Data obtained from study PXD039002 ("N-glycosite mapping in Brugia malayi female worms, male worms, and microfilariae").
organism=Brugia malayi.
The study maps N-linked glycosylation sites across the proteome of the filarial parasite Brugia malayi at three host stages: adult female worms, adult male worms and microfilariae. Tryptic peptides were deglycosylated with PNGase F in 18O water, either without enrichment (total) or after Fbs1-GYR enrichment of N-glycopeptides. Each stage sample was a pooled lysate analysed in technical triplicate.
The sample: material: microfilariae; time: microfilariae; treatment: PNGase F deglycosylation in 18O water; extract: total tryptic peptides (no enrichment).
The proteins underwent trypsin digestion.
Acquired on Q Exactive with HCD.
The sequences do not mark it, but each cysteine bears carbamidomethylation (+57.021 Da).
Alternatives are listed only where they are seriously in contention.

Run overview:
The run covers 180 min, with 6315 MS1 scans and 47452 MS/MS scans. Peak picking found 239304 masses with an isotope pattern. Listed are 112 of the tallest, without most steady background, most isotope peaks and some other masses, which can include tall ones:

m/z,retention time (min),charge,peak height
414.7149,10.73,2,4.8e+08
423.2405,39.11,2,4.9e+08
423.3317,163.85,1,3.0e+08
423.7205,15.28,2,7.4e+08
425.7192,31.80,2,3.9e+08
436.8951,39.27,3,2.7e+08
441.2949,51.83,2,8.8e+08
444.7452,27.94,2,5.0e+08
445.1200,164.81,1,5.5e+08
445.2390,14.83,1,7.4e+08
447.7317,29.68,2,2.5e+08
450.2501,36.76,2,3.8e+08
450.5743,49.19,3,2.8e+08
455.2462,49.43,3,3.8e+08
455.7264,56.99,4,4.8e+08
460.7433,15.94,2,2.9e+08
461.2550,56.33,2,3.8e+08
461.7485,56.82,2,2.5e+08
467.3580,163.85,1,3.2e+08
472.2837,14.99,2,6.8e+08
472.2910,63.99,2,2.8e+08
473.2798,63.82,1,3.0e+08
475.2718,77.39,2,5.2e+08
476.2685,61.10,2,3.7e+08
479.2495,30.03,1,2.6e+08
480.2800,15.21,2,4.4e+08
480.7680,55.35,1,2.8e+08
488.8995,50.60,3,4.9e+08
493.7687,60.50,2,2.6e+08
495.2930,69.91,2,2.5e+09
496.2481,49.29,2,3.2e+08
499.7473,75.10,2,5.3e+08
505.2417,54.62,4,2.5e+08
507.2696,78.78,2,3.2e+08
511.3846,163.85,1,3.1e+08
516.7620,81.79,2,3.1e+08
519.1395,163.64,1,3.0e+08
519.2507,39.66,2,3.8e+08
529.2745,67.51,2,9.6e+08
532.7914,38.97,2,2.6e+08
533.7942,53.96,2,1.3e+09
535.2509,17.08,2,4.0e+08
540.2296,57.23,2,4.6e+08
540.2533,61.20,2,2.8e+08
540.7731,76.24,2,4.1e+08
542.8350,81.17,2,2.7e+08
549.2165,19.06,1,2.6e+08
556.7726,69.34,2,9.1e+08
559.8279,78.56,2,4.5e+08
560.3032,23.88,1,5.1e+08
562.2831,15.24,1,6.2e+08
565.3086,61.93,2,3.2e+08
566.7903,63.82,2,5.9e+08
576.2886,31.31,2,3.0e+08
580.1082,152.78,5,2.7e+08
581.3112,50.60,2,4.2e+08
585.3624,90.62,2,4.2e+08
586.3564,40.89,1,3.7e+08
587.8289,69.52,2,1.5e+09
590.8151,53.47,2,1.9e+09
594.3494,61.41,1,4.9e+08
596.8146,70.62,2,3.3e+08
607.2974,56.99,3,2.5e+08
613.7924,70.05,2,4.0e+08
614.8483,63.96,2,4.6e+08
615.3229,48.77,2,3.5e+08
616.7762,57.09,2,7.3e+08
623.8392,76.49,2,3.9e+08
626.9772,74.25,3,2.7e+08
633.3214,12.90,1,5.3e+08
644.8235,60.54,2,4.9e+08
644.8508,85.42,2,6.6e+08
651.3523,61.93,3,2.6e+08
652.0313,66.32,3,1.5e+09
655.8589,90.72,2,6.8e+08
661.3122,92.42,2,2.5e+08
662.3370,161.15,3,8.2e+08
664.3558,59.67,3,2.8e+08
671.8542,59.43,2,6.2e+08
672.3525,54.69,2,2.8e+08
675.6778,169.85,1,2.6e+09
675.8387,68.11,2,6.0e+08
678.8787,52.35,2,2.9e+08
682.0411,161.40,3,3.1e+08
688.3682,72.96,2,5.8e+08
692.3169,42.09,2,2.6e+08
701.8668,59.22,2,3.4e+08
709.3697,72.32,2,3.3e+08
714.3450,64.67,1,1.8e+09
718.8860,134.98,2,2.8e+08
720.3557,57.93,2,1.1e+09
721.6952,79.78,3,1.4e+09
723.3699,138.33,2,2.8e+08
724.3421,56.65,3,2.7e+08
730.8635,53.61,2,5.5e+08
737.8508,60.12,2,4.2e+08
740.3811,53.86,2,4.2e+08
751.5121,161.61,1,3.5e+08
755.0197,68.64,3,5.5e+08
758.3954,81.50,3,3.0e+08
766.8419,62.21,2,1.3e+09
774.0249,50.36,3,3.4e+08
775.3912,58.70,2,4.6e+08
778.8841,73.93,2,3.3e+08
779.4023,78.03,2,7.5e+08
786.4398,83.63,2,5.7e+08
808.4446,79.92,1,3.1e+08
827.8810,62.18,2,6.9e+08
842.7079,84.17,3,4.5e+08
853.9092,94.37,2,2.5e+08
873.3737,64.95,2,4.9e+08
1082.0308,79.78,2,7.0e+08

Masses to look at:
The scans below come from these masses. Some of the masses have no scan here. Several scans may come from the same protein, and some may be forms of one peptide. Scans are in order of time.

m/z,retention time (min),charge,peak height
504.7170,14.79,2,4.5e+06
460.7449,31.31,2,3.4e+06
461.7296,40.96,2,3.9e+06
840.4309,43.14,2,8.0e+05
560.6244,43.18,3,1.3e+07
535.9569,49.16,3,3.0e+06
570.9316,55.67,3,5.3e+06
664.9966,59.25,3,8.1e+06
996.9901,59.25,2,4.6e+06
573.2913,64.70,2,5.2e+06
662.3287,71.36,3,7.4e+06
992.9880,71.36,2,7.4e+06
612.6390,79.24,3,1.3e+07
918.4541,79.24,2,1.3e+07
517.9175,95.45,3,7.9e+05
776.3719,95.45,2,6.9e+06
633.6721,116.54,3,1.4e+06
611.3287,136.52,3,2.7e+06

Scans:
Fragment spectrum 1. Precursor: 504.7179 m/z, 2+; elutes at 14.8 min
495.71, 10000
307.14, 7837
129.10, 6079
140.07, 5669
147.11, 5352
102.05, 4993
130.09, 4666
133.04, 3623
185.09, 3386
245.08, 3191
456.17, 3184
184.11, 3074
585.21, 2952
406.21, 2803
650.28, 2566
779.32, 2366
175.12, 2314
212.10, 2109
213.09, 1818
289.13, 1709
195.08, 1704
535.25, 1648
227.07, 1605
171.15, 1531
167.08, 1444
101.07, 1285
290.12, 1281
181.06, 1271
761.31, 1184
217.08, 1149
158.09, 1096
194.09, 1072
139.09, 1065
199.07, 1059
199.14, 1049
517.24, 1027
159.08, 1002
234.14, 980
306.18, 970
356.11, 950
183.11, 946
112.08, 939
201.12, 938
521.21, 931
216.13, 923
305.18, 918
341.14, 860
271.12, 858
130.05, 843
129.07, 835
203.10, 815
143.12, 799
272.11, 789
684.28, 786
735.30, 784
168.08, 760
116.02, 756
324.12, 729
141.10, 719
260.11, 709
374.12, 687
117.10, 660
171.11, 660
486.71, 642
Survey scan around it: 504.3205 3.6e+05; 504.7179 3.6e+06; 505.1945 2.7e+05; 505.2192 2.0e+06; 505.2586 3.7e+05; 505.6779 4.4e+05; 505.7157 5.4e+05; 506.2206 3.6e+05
Plausible peptides: {"QTEDEVCK": "99%"}
From: Bm2144 (Bm2144, A0A1P6BIF5)
Ion assignments: 495.71: precursor-H2O 2+, 307.14: y_2, 129.10: y_1-H2O, 147.11: y_1, 102.05: imm(E), 130.09: y_1-NH3, 133.04: imm(C(cam)), 245.08: int(ED), 456.17: b_4-H2O, 585.21: b_5-H2O, 406.21: y_3, 650.28: y_5, 779.32: y_6, 212.10: b_2-H2O, 213.09: b_2-NH3, 289.13: y_2-H2O, 535.25: y_4, 227.07: int(ED-H2O), 101.07: a_1, 290.12: y_2-NH3, 761.31: y_6-H2O, 217.08: int(ED-CO), 517.24: y_4-H2O, 356.11: int(EDE-H2O), 341.14: b_3-H2O, 684.28: b_6-H2O, 260.11: int(VC), 374.12: int(EDE)

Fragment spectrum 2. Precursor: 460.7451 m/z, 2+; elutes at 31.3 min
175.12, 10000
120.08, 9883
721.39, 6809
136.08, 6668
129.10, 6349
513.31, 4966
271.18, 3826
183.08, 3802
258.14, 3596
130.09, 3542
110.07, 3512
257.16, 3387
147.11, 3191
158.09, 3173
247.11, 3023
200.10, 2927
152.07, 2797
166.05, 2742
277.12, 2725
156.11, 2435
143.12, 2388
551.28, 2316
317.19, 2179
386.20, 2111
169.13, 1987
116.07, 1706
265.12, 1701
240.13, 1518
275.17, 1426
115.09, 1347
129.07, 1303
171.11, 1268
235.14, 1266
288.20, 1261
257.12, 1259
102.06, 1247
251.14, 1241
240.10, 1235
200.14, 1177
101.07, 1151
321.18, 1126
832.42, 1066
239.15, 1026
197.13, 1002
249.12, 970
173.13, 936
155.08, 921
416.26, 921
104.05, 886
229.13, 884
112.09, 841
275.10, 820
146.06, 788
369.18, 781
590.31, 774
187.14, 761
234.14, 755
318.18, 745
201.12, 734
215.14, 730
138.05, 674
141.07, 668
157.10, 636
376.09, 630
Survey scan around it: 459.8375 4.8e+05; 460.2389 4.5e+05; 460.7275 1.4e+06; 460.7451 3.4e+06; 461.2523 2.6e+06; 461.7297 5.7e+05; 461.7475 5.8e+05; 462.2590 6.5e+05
Plausible peptides: {"AQGIFEQK": "99%"}
From: Bm2144 (Bm2144, A0A1P6BIF5)
Ion assignments: 120.08: imm(F), 721.39: y_6, 129.10: y_1-H2O, 183.08: b_2-NH3, 258.14: y_2-NH3, 130.09: y_1-NH3, 257.16: y_2-H2O, 147.11: y_1, 200.10: b_2, 551.28: y_4, 386.20: y_3-H2O, 275.17: y_2, 257.12: b_3, 102.06: imm(E), 240.10: b_3-NH3, 101.07: imm(Q), 832.42: y_7-NH3, 229.13: a_3, 318.18: int(GIF)

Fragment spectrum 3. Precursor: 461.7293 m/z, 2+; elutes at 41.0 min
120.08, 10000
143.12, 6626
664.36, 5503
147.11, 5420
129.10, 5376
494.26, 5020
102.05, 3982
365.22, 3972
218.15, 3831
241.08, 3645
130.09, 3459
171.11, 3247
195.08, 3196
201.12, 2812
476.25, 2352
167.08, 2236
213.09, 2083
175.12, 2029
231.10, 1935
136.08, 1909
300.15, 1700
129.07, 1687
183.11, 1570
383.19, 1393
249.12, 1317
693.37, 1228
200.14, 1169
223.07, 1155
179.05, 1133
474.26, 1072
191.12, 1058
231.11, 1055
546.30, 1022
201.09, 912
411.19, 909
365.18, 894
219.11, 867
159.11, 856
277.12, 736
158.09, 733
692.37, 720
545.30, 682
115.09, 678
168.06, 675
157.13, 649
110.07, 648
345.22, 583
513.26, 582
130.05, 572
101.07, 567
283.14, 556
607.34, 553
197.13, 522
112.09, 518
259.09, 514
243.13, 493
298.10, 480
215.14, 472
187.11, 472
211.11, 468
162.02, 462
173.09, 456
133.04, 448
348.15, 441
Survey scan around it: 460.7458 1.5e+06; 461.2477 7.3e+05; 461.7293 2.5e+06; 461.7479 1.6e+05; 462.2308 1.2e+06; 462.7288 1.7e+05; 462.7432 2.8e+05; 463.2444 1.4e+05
Plausible peptides: {"EEGLEFAK": "99%"}
From: small monomeric GTPase (Bma-rab-18, A0A1I9G785)
Ion assignments: 120.08: imm(F), 143.12: int(GL-CO), 664.36: y_6, 147.11: y_1, 129.10: y_1-H2O, 494.26: y_4, 102.05: a_1, 365.22: y_3, 218.15: y_2, 241.08: b_2-H2O, 130.09: y_1-NH3, 171.11: int(GL), 201.12: y_2-NH3, 476.25: y_4-H2O, 231.10: a_2, 300.15: int(EGL), 249.12: int(EF-CO), 200.14: y_2-H2O, 191.12: int(FA-CO), 411.19: b_4-H2O, 219.11: int(FA), 277.12: int(EF), 607.34: y_5, 259.09: b_2, 243.13: int(LE), 298.10: b_3-H2O, 215.14: int(LE-CO), 348.15: int(EFA)

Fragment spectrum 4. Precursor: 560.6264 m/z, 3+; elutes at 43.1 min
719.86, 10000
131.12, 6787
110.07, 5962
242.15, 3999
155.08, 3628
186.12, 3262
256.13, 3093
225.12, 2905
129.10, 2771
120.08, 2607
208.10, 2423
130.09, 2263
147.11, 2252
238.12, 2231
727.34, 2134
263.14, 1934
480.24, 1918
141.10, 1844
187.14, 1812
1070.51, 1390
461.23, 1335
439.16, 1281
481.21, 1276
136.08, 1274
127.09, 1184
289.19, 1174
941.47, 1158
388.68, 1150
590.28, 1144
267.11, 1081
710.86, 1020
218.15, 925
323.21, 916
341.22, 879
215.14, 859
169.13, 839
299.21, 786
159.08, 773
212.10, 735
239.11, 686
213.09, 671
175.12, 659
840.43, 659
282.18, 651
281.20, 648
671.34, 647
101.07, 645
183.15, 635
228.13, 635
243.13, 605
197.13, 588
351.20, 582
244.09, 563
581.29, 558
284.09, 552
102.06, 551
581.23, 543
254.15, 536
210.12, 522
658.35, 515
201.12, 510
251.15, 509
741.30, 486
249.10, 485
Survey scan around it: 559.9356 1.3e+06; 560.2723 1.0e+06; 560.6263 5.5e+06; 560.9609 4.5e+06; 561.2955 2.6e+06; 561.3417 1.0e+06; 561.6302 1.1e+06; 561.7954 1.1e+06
Plausible peptides: {"LQPGTIETIHEGDAAK": "99%"}
From: Bm2144 (Bm2144, A0A1P6BIF5)
Ion assignments: 719.86: y_14 2+, 110.07: imm(H), 242.15: b_2, 155.08: int(PG), 256.13: int(PGT), 225.12: b_2-NH3, 129.10: y_1-H2O, 130.09: y_1-NH3, 147.11: y_1, 238.12: int(PGT-H2O), 727.34: y_7, 480.24: b_5-NH3, 187.14: int(TI-CO), 1070.51: y_10, 461.23: y_5, 439.16: int(HEGD), 127.09: int(PG-CO), 289.19: y_3, 941.47: y_9, 590.28: y_6, 267.11: int(HE), 710.86: y_14-H2O 2+, 218.15: y_2, 215.14: int(TI), 159.08: int(GT), 239.11: int(HE-CO), 840.43: y_8, 671.34: y_13 2+, 101.07: imm(Q), 243.13: int(IE), 197.13: int(TI-H2O), 244.09: int(GDA), 102.06: imm(E), 201.12: y_2-NH3, 251.15: int(IH), 249.10: int(HE-H2O)

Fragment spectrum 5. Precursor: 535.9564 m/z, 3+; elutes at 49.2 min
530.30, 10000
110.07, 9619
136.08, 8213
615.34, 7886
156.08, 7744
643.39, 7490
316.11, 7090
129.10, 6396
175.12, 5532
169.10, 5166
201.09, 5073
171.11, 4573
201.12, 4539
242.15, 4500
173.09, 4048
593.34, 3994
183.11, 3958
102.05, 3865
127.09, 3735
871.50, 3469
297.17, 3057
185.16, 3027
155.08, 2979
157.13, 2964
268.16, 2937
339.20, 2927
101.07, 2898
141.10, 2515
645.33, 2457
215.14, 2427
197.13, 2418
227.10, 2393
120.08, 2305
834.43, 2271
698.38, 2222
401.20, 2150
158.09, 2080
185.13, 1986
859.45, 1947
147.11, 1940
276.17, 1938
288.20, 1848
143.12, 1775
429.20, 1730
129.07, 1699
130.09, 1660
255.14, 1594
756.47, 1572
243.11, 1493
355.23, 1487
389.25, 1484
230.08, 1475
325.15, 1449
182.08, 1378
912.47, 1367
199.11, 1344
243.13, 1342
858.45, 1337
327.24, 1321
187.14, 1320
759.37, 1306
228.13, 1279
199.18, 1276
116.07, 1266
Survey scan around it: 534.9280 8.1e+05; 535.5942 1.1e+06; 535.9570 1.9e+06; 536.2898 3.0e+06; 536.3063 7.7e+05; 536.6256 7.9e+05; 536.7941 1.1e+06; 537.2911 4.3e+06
Plausible peptides: {"KVDVQAGVDTPAVAVH": "90%"}
From: Bm2144 (Bm2144, A0A1P6BIF5)
Ion assignments: 110.07: imm(H), 156.08: y_1, 593.34: y_6, 297.17: y_6 2+, 101.07: imm(Q), 698.38: b_7, 255.14: y_2, 912.47: b_9

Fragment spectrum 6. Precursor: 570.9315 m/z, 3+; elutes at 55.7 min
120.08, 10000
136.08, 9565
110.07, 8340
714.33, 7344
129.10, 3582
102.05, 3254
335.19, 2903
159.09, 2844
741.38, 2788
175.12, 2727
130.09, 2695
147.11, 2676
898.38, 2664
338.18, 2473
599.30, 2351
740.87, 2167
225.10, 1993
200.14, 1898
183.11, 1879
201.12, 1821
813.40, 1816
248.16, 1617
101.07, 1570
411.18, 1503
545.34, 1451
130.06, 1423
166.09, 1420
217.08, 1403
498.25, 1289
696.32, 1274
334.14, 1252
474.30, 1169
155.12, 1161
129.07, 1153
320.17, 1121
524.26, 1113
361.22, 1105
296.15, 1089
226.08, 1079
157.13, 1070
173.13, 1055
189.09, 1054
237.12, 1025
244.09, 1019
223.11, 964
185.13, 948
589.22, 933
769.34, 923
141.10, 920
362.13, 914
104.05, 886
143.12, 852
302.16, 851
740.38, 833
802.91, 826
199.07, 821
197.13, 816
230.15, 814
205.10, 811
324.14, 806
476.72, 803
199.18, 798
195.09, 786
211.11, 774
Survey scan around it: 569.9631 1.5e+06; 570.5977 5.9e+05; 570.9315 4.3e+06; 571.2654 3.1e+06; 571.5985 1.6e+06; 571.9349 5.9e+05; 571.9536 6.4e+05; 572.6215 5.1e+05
Plausible peptides: {"LSHWMNEVDTYSTK": "99%"}
From: small monomeric GTPase (Bma-rab-18, A0A1I9G785)
Ion assignments: 136.08: imm(Y), 110.07: imm(H), 714.33: y_6, 129.10: y_1-H2O, 102.05: imm(E), 335.19: y_3, 159.09: imm(W), 130.09: y_1-NH3, 147.11: y_1, 898.38: b_7, 338.18: b_3, 599.30: y_5, 225.10: int(SH), 183.11: b_2-H2O, 201.12: b_2, 813.40: y_7, 248.16: y_2, 411.18: int(SHW), 217.08: int(DT), 498.25: y_4, 696.32: y_6-H2O, 320.17: b_3-H2O, 524.26: b_4, 296.15: int(HW-CO), 226.08: int(NE-H2O), 173.13: a_2, 189.09: int(ST), 244.09: int(NE), 769.34: b_6, 104.05: imm(M), 199.07: int(DT-H2O), 230.15: y_2-H2O, 324.14: int(HW)

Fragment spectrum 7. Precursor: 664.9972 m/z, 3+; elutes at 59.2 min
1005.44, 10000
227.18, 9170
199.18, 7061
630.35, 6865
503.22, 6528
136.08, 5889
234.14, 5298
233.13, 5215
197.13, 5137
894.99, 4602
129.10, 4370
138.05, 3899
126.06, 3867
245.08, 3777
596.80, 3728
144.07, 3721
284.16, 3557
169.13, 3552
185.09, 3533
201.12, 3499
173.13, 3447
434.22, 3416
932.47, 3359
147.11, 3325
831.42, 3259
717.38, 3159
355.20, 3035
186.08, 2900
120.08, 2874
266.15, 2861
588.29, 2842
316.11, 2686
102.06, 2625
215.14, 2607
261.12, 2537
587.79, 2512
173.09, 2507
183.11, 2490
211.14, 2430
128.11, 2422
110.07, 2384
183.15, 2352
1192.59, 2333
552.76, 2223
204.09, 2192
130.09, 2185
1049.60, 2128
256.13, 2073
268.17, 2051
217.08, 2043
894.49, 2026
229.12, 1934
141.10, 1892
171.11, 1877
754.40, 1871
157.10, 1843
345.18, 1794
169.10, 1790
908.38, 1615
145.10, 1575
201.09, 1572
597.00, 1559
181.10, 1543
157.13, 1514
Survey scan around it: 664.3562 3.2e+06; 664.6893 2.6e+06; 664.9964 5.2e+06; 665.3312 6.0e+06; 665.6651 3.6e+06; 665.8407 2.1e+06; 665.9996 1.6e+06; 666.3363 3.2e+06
Plausible peptides: {"VTTAIDEAPYTNSPVAESK": "99%"}
From: Bm2144 (Bm2144, A0A1P6BIF5)
Ion assignments: 630.35: y_6, 136.08: imm(Y), 234.14: y_2, 129.10: y_1-H2O, 596.80: y_11 2+, 284.16: b_3-H2O, 201.12: b_2, 173.13: a_2, 434.22: y_4, 932.47: y_9, 147.11: y_1, 831.42: y_8, 717.38: y_7, 355.20: b_4-H2O, 588.29: y_11-H2O 2+ iso1, 316.11: int(DEA), 102.06: imm(E), 587.79: y_11-H2O 2+, 173.09: y_3-H2O 2+, 183.11: b_2-H2O, 1192.59: y_11, 130.09: y_1-NH3, 268.17: int(PVA), 345.18: y_3-H2O

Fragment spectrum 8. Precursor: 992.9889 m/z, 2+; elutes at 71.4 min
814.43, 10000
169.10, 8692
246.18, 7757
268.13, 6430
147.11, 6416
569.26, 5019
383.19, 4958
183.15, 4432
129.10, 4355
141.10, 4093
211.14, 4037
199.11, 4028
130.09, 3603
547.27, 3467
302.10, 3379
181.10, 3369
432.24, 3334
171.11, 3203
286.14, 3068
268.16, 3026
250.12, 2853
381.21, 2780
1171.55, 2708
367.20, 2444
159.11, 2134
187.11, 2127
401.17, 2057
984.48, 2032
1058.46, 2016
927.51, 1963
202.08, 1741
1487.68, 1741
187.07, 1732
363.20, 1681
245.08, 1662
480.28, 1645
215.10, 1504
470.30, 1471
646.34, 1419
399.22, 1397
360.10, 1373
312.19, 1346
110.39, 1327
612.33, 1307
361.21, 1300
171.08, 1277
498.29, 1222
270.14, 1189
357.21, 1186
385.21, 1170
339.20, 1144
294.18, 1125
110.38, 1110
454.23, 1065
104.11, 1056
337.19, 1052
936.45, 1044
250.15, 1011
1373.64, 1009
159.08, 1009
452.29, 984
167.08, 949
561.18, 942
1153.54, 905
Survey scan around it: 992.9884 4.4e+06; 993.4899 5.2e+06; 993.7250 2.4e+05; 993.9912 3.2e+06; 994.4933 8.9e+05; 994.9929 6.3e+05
Plausible peptides: {"LPTSVNSDEDIPAVDADVK": "99%"}
From: Bm2144 (Bm2144, A0A1P6BIF5)
Ion assignments: 814.43: y_8, 169.10: int(PA), 246.18: y_2, 268.13: int(PTS-H2O), 147.11: y_1, 569.26: int(PAVDAD), 383.19: int(PAVD), 183.15: a_2, 129.10: y_1-H2O, 141.10: int(PA-CO), 211.14: b_2, 199.11: int(PT), 130.09: y_1-NH3, 547.27: y_5, 302.10: int(DAD), 181.10: int(PT-H2O), 432.24: y_4, 171.11: int(AV), 286.14: int(PTS), 268.16: int(PAV), 381.21: b_4-H2O, 1171.55: b_11, 159.11: int(SV-CO), 187.11: int(SV), 401.17: int(VDAD), 1058.46: b_10, 927.51: y_9, 202.08: int(NS), 1487.68: y_14, 187.07: int(DA), 245.08: int(DE), 480.28: b_5-H2O, 215.10: int(VD), 470.30: a_5, 646.34: y_6, 399.22: b_4, 360.10: int(DED), 312.19: b_3, 612.33: b_6, 361.21: y_3, 498.29: b_5, 385.21: int(PTSV), 294.18: b_3-H2O, 454.23: int(PAVDA), 936.45: y_18 2+, 1373.64: y_13, 159.08: int(DA-CO), 1153.54: b_11-H2O

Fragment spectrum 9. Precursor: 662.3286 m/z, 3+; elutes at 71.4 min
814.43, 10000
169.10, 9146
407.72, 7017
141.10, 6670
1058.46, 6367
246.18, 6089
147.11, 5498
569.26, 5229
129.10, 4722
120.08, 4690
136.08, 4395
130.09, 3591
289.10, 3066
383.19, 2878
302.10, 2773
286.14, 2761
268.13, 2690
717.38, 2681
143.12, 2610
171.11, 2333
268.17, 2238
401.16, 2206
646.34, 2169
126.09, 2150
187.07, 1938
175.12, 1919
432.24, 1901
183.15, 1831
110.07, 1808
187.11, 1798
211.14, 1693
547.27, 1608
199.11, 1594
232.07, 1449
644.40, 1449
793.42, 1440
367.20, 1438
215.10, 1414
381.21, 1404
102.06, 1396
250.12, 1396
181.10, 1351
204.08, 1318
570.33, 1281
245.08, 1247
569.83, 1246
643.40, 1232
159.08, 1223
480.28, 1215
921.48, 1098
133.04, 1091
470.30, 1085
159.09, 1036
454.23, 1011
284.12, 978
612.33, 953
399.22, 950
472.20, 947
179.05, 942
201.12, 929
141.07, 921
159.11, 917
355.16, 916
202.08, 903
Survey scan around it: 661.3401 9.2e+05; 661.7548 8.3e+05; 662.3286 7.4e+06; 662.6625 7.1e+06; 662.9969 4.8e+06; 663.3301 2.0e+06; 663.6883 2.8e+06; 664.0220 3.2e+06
Same neutral mass as scan 8, at another charge and at about the same time. Recurring here: scan 8's b_6, b_10, y_1, y_2, y_4, y_5, y_6 and y_8.
Plausible peptides: {"LPTSVNSDEDIPAVDADVK": "99%"}
From: Bm2144 (Bm2144, A0A1P6BIF5)
Ion assignments: 814.43: y_8, 407.72: y_8 2+, 1058.46: b_10, 246.18: y_2, 147.11: y_1, 569.26: int(PAVDAD), 129.10: y_1-H2O, 130.09: y_1-NH3, 383.19: int(PAVD), 302.10: int(DAD), 286.14: int(PTS), 268.13: int(PTS-H2O), 717.38: y_7, 268.17: int(PAV), 401.16: int(VDAD), 646.34: y_6, 432.24: y_4, 183.15: a_2, 211.14: b_2, 547.27: y_5, 381.21: b_4-H2O, 102.06: imm(E), 480.28: b_5-H2O, 454.23: int(PAVDA), 612.33: b_6, 399.22: b_4

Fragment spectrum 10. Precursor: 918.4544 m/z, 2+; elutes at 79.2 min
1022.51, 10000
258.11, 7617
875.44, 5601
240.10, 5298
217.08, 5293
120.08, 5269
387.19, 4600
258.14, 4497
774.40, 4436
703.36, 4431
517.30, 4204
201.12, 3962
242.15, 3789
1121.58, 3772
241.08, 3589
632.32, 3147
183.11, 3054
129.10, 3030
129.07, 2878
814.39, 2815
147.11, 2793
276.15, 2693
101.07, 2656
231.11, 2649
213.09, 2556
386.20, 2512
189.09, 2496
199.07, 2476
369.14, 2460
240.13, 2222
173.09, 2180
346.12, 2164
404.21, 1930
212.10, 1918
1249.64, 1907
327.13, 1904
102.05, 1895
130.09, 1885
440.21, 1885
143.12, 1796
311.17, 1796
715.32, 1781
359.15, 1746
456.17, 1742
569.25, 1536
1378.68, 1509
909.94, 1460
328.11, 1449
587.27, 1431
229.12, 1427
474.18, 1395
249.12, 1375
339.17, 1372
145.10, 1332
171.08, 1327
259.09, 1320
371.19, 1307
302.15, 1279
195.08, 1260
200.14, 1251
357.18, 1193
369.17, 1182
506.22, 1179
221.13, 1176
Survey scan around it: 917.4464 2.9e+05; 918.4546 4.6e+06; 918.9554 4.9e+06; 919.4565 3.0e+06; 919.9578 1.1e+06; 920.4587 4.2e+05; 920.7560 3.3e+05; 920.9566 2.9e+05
Plausible peptides: {"AGLSEEQVFTAADLQEK": "99%"}
From: Bm2144 (Bm2144, A0A1P6BIF5)
Ion assignments: 1022.51: y_9, 258.11: int(EQ), 875.44: y_8, 240.10: int(EQ-H2O), 217.08: int(SE), 120.08: imm(F), 387.19: y_3-NH3, 258.14: y_2-H2O, 774.40: y_7, 703.36: y_6, 517.30: y_4, 201.12: int(LS), 242.15: b_3, 1121.58: y_10, 241.08: int(EE-H2O), 632.32: y_5, 183.11: int(LS-H2O), 129.10: y_1-H2O, 129.07: b_2, 814.39: b_8, 147.11: y_1, 276.15: y_2, 101.07: a_2, 231.11: int(FT-H2O), 386.20: y_3-H2O, 189.09: int(SE-CO), 199.07: int(SE-H2O), 173.09: int(TA), 346.12: int(SEE), 404.21: y_3, 1249.64: y_11, 102.05: imm(E), 130.09: y_1-NH3, 440.21: b_5-H2O, 311.17: b_4-H2O, 715.32: b_7, 359.15: int(TAAD), 569.25: b_6-H2O, 1378.68: y_12, 909.94: precursor-NH3 2+, 328.11: int(SEE-H2O), 587.27: b_6, 229.12: int(DL), 474.18: int(SEEQ), 249.12: int(FT), 339.17: int(EQV-H2O), 145.10: int(TA-CO), 259.09: int(EE), 371.19: int(LQE), 357.18: int(EQV), 221.13: int(FT-CO)

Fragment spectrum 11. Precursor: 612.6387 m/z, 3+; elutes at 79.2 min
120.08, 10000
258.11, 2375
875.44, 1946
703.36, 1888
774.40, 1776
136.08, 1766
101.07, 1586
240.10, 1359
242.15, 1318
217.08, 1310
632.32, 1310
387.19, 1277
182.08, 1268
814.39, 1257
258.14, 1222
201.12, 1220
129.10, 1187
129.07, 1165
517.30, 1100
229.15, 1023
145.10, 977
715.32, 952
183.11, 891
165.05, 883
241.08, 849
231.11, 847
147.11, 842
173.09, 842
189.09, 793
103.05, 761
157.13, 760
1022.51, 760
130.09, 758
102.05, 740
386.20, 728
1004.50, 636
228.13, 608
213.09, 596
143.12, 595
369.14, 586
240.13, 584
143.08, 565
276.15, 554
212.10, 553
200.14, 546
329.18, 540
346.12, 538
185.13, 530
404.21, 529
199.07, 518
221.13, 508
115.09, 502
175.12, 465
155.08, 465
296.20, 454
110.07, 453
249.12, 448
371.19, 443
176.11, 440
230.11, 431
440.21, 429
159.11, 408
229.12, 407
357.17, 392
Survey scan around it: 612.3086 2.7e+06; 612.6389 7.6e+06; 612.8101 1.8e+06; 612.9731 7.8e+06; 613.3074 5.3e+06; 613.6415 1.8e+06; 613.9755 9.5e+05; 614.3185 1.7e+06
The same neutral mass as scan 10, at another charge and at about the same time. The peaks in common include scan 10's y_2, y_3, y_4, y_5, y_6, y_7, y_8 and y_9.
Plausible peptides: {"AGLSEEQVFTAADLQEK": "99%"}
From: Bm2144 (Bm2144, A0A1P6BIF5)
Ion assignments: 120.08: imm(F), 258.11: int(EQ), 875.44: y_8, 703.36: y_6, 774.40: y_7, 101.07: a_2, 240.10: int(EQ-H2O), 242.15: b_3, 217.08: int(SE), 632.32: y_5, 387.19: y_3-NH3, 814.39: b_8, 258.14: y_2-H2O, 201.12: int(LS), 129.10: y_1-H2O, 129.07: b_2, 517.30: y_4, 145.10: int(TA-CO), 715.32: b_7, 183.11: int(LS-H2O), 231.11: int(FT-H2O), 147.11: y_1, 173.09: int(TA), 189.09: int(SE-CO), 1022.51: y_9, 130.09: y_1-NH3, 102.05: imm(E), 386.20: y_3-H2O, 1004.50: y_9-H2O, 228.13: int(QV), 143.08: int(AA), 276.15: y_2, 200.14: int(QV-CO), 329.18: b_4, 346.12: int(SEE), 404.21: y_3, 199.07: int(SE-H2O), 221.13: int(FT-CO), 115.09: int(AA-CO), 155.08: int(TA-H2O), 249.12: int(FT), 371.19: int(LQE), 230.11: int(EQ-CO), 440.21: b_5-H2O, 229.12: int(DL), 357.17: int(EQV)

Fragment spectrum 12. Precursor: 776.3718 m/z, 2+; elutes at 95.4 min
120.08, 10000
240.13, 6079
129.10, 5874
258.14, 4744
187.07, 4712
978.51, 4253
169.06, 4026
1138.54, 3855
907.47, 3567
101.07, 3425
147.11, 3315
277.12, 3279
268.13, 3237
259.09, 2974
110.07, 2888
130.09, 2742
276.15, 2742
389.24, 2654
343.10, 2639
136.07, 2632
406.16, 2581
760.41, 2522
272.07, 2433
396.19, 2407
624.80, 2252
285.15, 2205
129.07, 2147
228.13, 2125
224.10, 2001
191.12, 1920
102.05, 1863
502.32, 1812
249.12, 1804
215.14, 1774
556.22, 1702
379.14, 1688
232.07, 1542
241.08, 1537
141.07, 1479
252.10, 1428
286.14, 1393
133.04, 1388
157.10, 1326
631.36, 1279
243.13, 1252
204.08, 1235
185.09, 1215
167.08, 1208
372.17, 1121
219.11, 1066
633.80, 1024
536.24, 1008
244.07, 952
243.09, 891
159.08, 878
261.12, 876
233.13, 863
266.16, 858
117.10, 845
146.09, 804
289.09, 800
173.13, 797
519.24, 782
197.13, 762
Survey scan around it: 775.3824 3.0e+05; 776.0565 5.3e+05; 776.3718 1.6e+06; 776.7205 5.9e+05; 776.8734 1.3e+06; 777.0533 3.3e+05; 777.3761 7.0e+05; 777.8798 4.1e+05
Plausible peptides: {"EGVQCAFEELIEK": "99%"}
From: small monomeric GTPase (Bma-rab-18, A0A1I9G785)
Ion assignments: 120.08: imm(F), 129.10: y_1-H2O, 258.14: a_3, 187.07: b_2, 978.51: y_8, 169.06: b_2-H2O, 1138.54: y_9, 907.47: y_7, 101.07: imm(Q), 147.11: y_1, 277.12: int(FE), 268.13: b_3-H2O, 259.09: int(EE), 130.09: y_1-NH3, 276.15: y_2, 389.24: y_3, 406.16: int(FEE), 760.41: y_6, 396.19: b_4-H2O, 624.80: y_10-H2O 2+, 285.15: int(GVQ), 228.13: int(VQ), 191.12: int(AF-CO), 102.05: a_1, 502.32: y_4, 249.12: int(FE-CO), 215.14: int(EL-CO), 556.22: b_5-H2O, 379.14: int(CAF), 232.07: int(CA), 241.08: int(EE-H2O), 286.14: b_3, 133.04: imm(C(cam)), 157.10: int(GV), 631.36: y_5, 243.13: int(EL), 204.08: int(CA-CO), 372.17: int(EEL), 219.11: int(AF), 633.80: y_10 2+, 159.08: a_2, 289.09: int(QC), 519.24: int(FEEL)

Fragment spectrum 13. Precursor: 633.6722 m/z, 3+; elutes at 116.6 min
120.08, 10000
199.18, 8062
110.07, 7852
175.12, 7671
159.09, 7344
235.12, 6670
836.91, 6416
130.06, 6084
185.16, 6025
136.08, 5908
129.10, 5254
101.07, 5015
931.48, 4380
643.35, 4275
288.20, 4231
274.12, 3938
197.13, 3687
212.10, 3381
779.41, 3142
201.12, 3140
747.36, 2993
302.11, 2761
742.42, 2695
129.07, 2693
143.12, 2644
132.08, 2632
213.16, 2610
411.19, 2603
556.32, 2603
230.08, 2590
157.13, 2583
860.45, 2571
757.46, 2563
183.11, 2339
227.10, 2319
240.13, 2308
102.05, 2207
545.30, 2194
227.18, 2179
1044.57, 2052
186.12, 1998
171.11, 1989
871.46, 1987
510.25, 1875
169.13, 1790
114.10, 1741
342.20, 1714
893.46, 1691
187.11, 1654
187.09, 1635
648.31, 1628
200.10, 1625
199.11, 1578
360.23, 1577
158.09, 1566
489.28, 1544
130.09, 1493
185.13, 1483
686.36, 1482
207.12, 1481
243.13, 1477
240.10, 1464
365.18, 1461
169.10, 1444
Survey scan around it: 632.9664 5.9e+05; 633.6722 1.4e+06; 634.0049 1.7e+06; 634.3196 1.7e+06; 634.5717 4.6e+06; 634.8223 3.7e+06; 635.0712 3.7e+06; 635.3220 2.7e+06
Plausible peptides: {"LLDWAQQLAIEEEGKR": "99%"}
From: Bm2144 (Bm2144, A0A1P6BIF5)
Ion assignments: 199.18: a_2, 175.12: y_1, 159.09: imm(W), 836.91: y_14 2+, 101.07: imm(Q), 931.48: y_8, 779.41: y_13 2+, 747.36: y_6, 860.45: y_7, 102.05: imm(E), 227.18: b_2, 1044.57: y_9, 342.20: b_3, 893.46: y_15 2+, 360.23: y_3, 158.09: y_1-NH3, 489.28: y_4, 686.36: y_12 2+, 365.18: y_6-H2O 2+

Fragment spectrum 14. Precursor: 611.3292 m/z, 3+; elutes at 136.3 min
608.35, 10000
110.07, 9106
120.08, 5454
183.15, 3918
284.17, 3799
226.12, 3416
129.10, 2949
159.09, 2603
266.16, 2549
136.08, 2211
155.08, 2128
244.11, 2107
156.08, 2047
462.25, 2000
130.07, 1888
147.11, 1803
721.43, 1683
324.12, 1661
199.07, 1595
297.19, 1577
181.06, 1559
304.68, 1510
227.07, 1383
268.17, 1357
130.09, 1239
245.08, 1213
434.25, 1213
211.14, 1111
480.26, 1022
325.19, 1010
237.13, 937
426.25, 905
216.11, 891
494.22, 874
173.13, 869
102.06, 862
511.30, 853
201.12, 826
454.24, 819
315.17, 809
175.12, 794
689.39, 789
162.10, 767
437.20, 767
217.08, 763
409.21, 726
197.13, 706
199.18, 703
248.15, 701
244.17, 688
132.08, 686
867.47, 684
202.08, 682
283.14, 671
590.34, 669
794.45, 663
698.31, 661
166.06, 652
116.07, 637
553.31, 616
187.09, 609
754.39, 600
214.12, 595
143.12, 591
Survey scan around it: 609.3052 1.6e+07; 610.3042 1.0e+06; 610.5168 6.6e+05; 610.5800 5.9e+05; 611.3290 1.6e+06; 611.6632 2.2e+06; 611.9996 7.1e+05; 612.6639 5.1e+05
Plausible peptides: {"EDPIGWVNSLIPGAVHK": "99%"}
From: Bm2144 (Bm2144, A0A1P6BIF5)
Ion assignments: 608.35: y_6, 110.07: imm(H), 183.15: int(PI-CO), 284.17: y_2, 226.12: int(PGA), 129.10: y_1-H2O, 159.09: imm(W), 266.16: y_2-H2O, 155.08: int(PG), 244.11: int(GW), 462.25: int(PGAVH), 147.11: y_1, 721.43: y_7, 324.12: b_3-H2O, 304.68: y_6 2+, 227.07: b_2-H2O, 268.17: int(PIG), 130.09: y_1-NH3, 245.08: b_2, 211.14: int(PI), 325.19: int(PGAV), 237.13: int(VH), 216.11: int(GW-CO), 494.22: b_5-H2O, 173.13: int(SL-CO), 102.06: a_1, 511.30: y_5, 201.12: int(SL), 454.24: int(PIGW), 315.17: int(NSL), 689.39: y_13 2+, 437.20: b_4-H2O, 217.08: a_2, 202.08: int(NS), 794.45: y_15 2+, 698.31: b_6, 553.31: int(PIGWV), 214.12: int(VN)

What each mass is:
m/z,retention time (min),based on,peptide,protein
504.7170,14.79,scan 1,QTEDEVCK,Bm2144 (A0A1P6BIF5)
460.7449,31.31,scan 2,AQGIFEQK,Bm2144 (A0A1P6BIF5)
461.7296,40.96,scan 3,EEGLEFAK,Bma-rab-18
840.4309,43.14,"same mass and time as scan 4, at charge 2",LQPGTIETIHEGDAAK,Bm2144 (A0A1P6BIF5)
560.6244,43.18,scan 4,LQPGTIETIHEGDAAK,Bm2144 (A0A1P6BIF5)
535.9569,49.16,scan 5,KVDVQAGVDTPAVAVH,Bm2144 (A0A1P6BIF5)
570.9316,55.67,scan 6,LSHWMNEVDTYSTK,Bma-rab-18
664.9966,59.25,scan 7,VTTAIDEAPYTNSPVAESK,Bm2144 (A0A1P6BIF5)
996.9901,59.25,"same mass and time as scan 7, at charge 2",VTTAIDEAPYTNSPVAESK,Bm2144 (A0A1P6BIF5)
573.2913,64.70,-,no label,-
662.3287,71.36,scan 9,LPTSVNSDEDIPAVDADVK,Bm2144 (A0A1P6BIF5)
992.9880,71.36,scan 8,LPTSVNSDEDIPAVDADVK,Bm2144 (A0A1P6BIF5)
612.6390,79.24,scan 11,AGLSEEQVFTAADLQEK,Bm2144 (A0A1P6BIF5)
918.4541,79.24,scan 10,AGLSEEQVFTAADLQEK,Bm2144 (A0A1P6BIF5)
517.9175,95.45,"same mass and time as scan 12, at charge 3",EGVQCAFEELIEK,Bma-rab-18
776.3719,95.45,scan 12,EGVQCAFEELIEK,Bma-rab-18
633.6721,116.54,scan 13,LLDWAQQLAIEEEGKR,Bm2144 (A0A1P6BIF5)
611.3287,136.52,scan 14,EDPIGWVNSLIPGAVHK,Bm2144 (A0A1P6BIF5)

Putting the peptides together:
- Scans 1, 2, 4, 5, 7, 8, 9, 10, 11, 13 and 14: 9 peptides of Bm2144 (Bm2144, A0A1P6BIF5). These scans cover residues 8-45, 70-86, 91-106, 138-153, 173-189, 208-215 and 275-298 of its 298 residues.
- Scans 3, 6 and 12: 3 peptides of small monomeric GTPase (Bma-rab-18, A0A1I9G785). These scans cover residues 101-114, 136-143 and 158-170 of its 200 residues.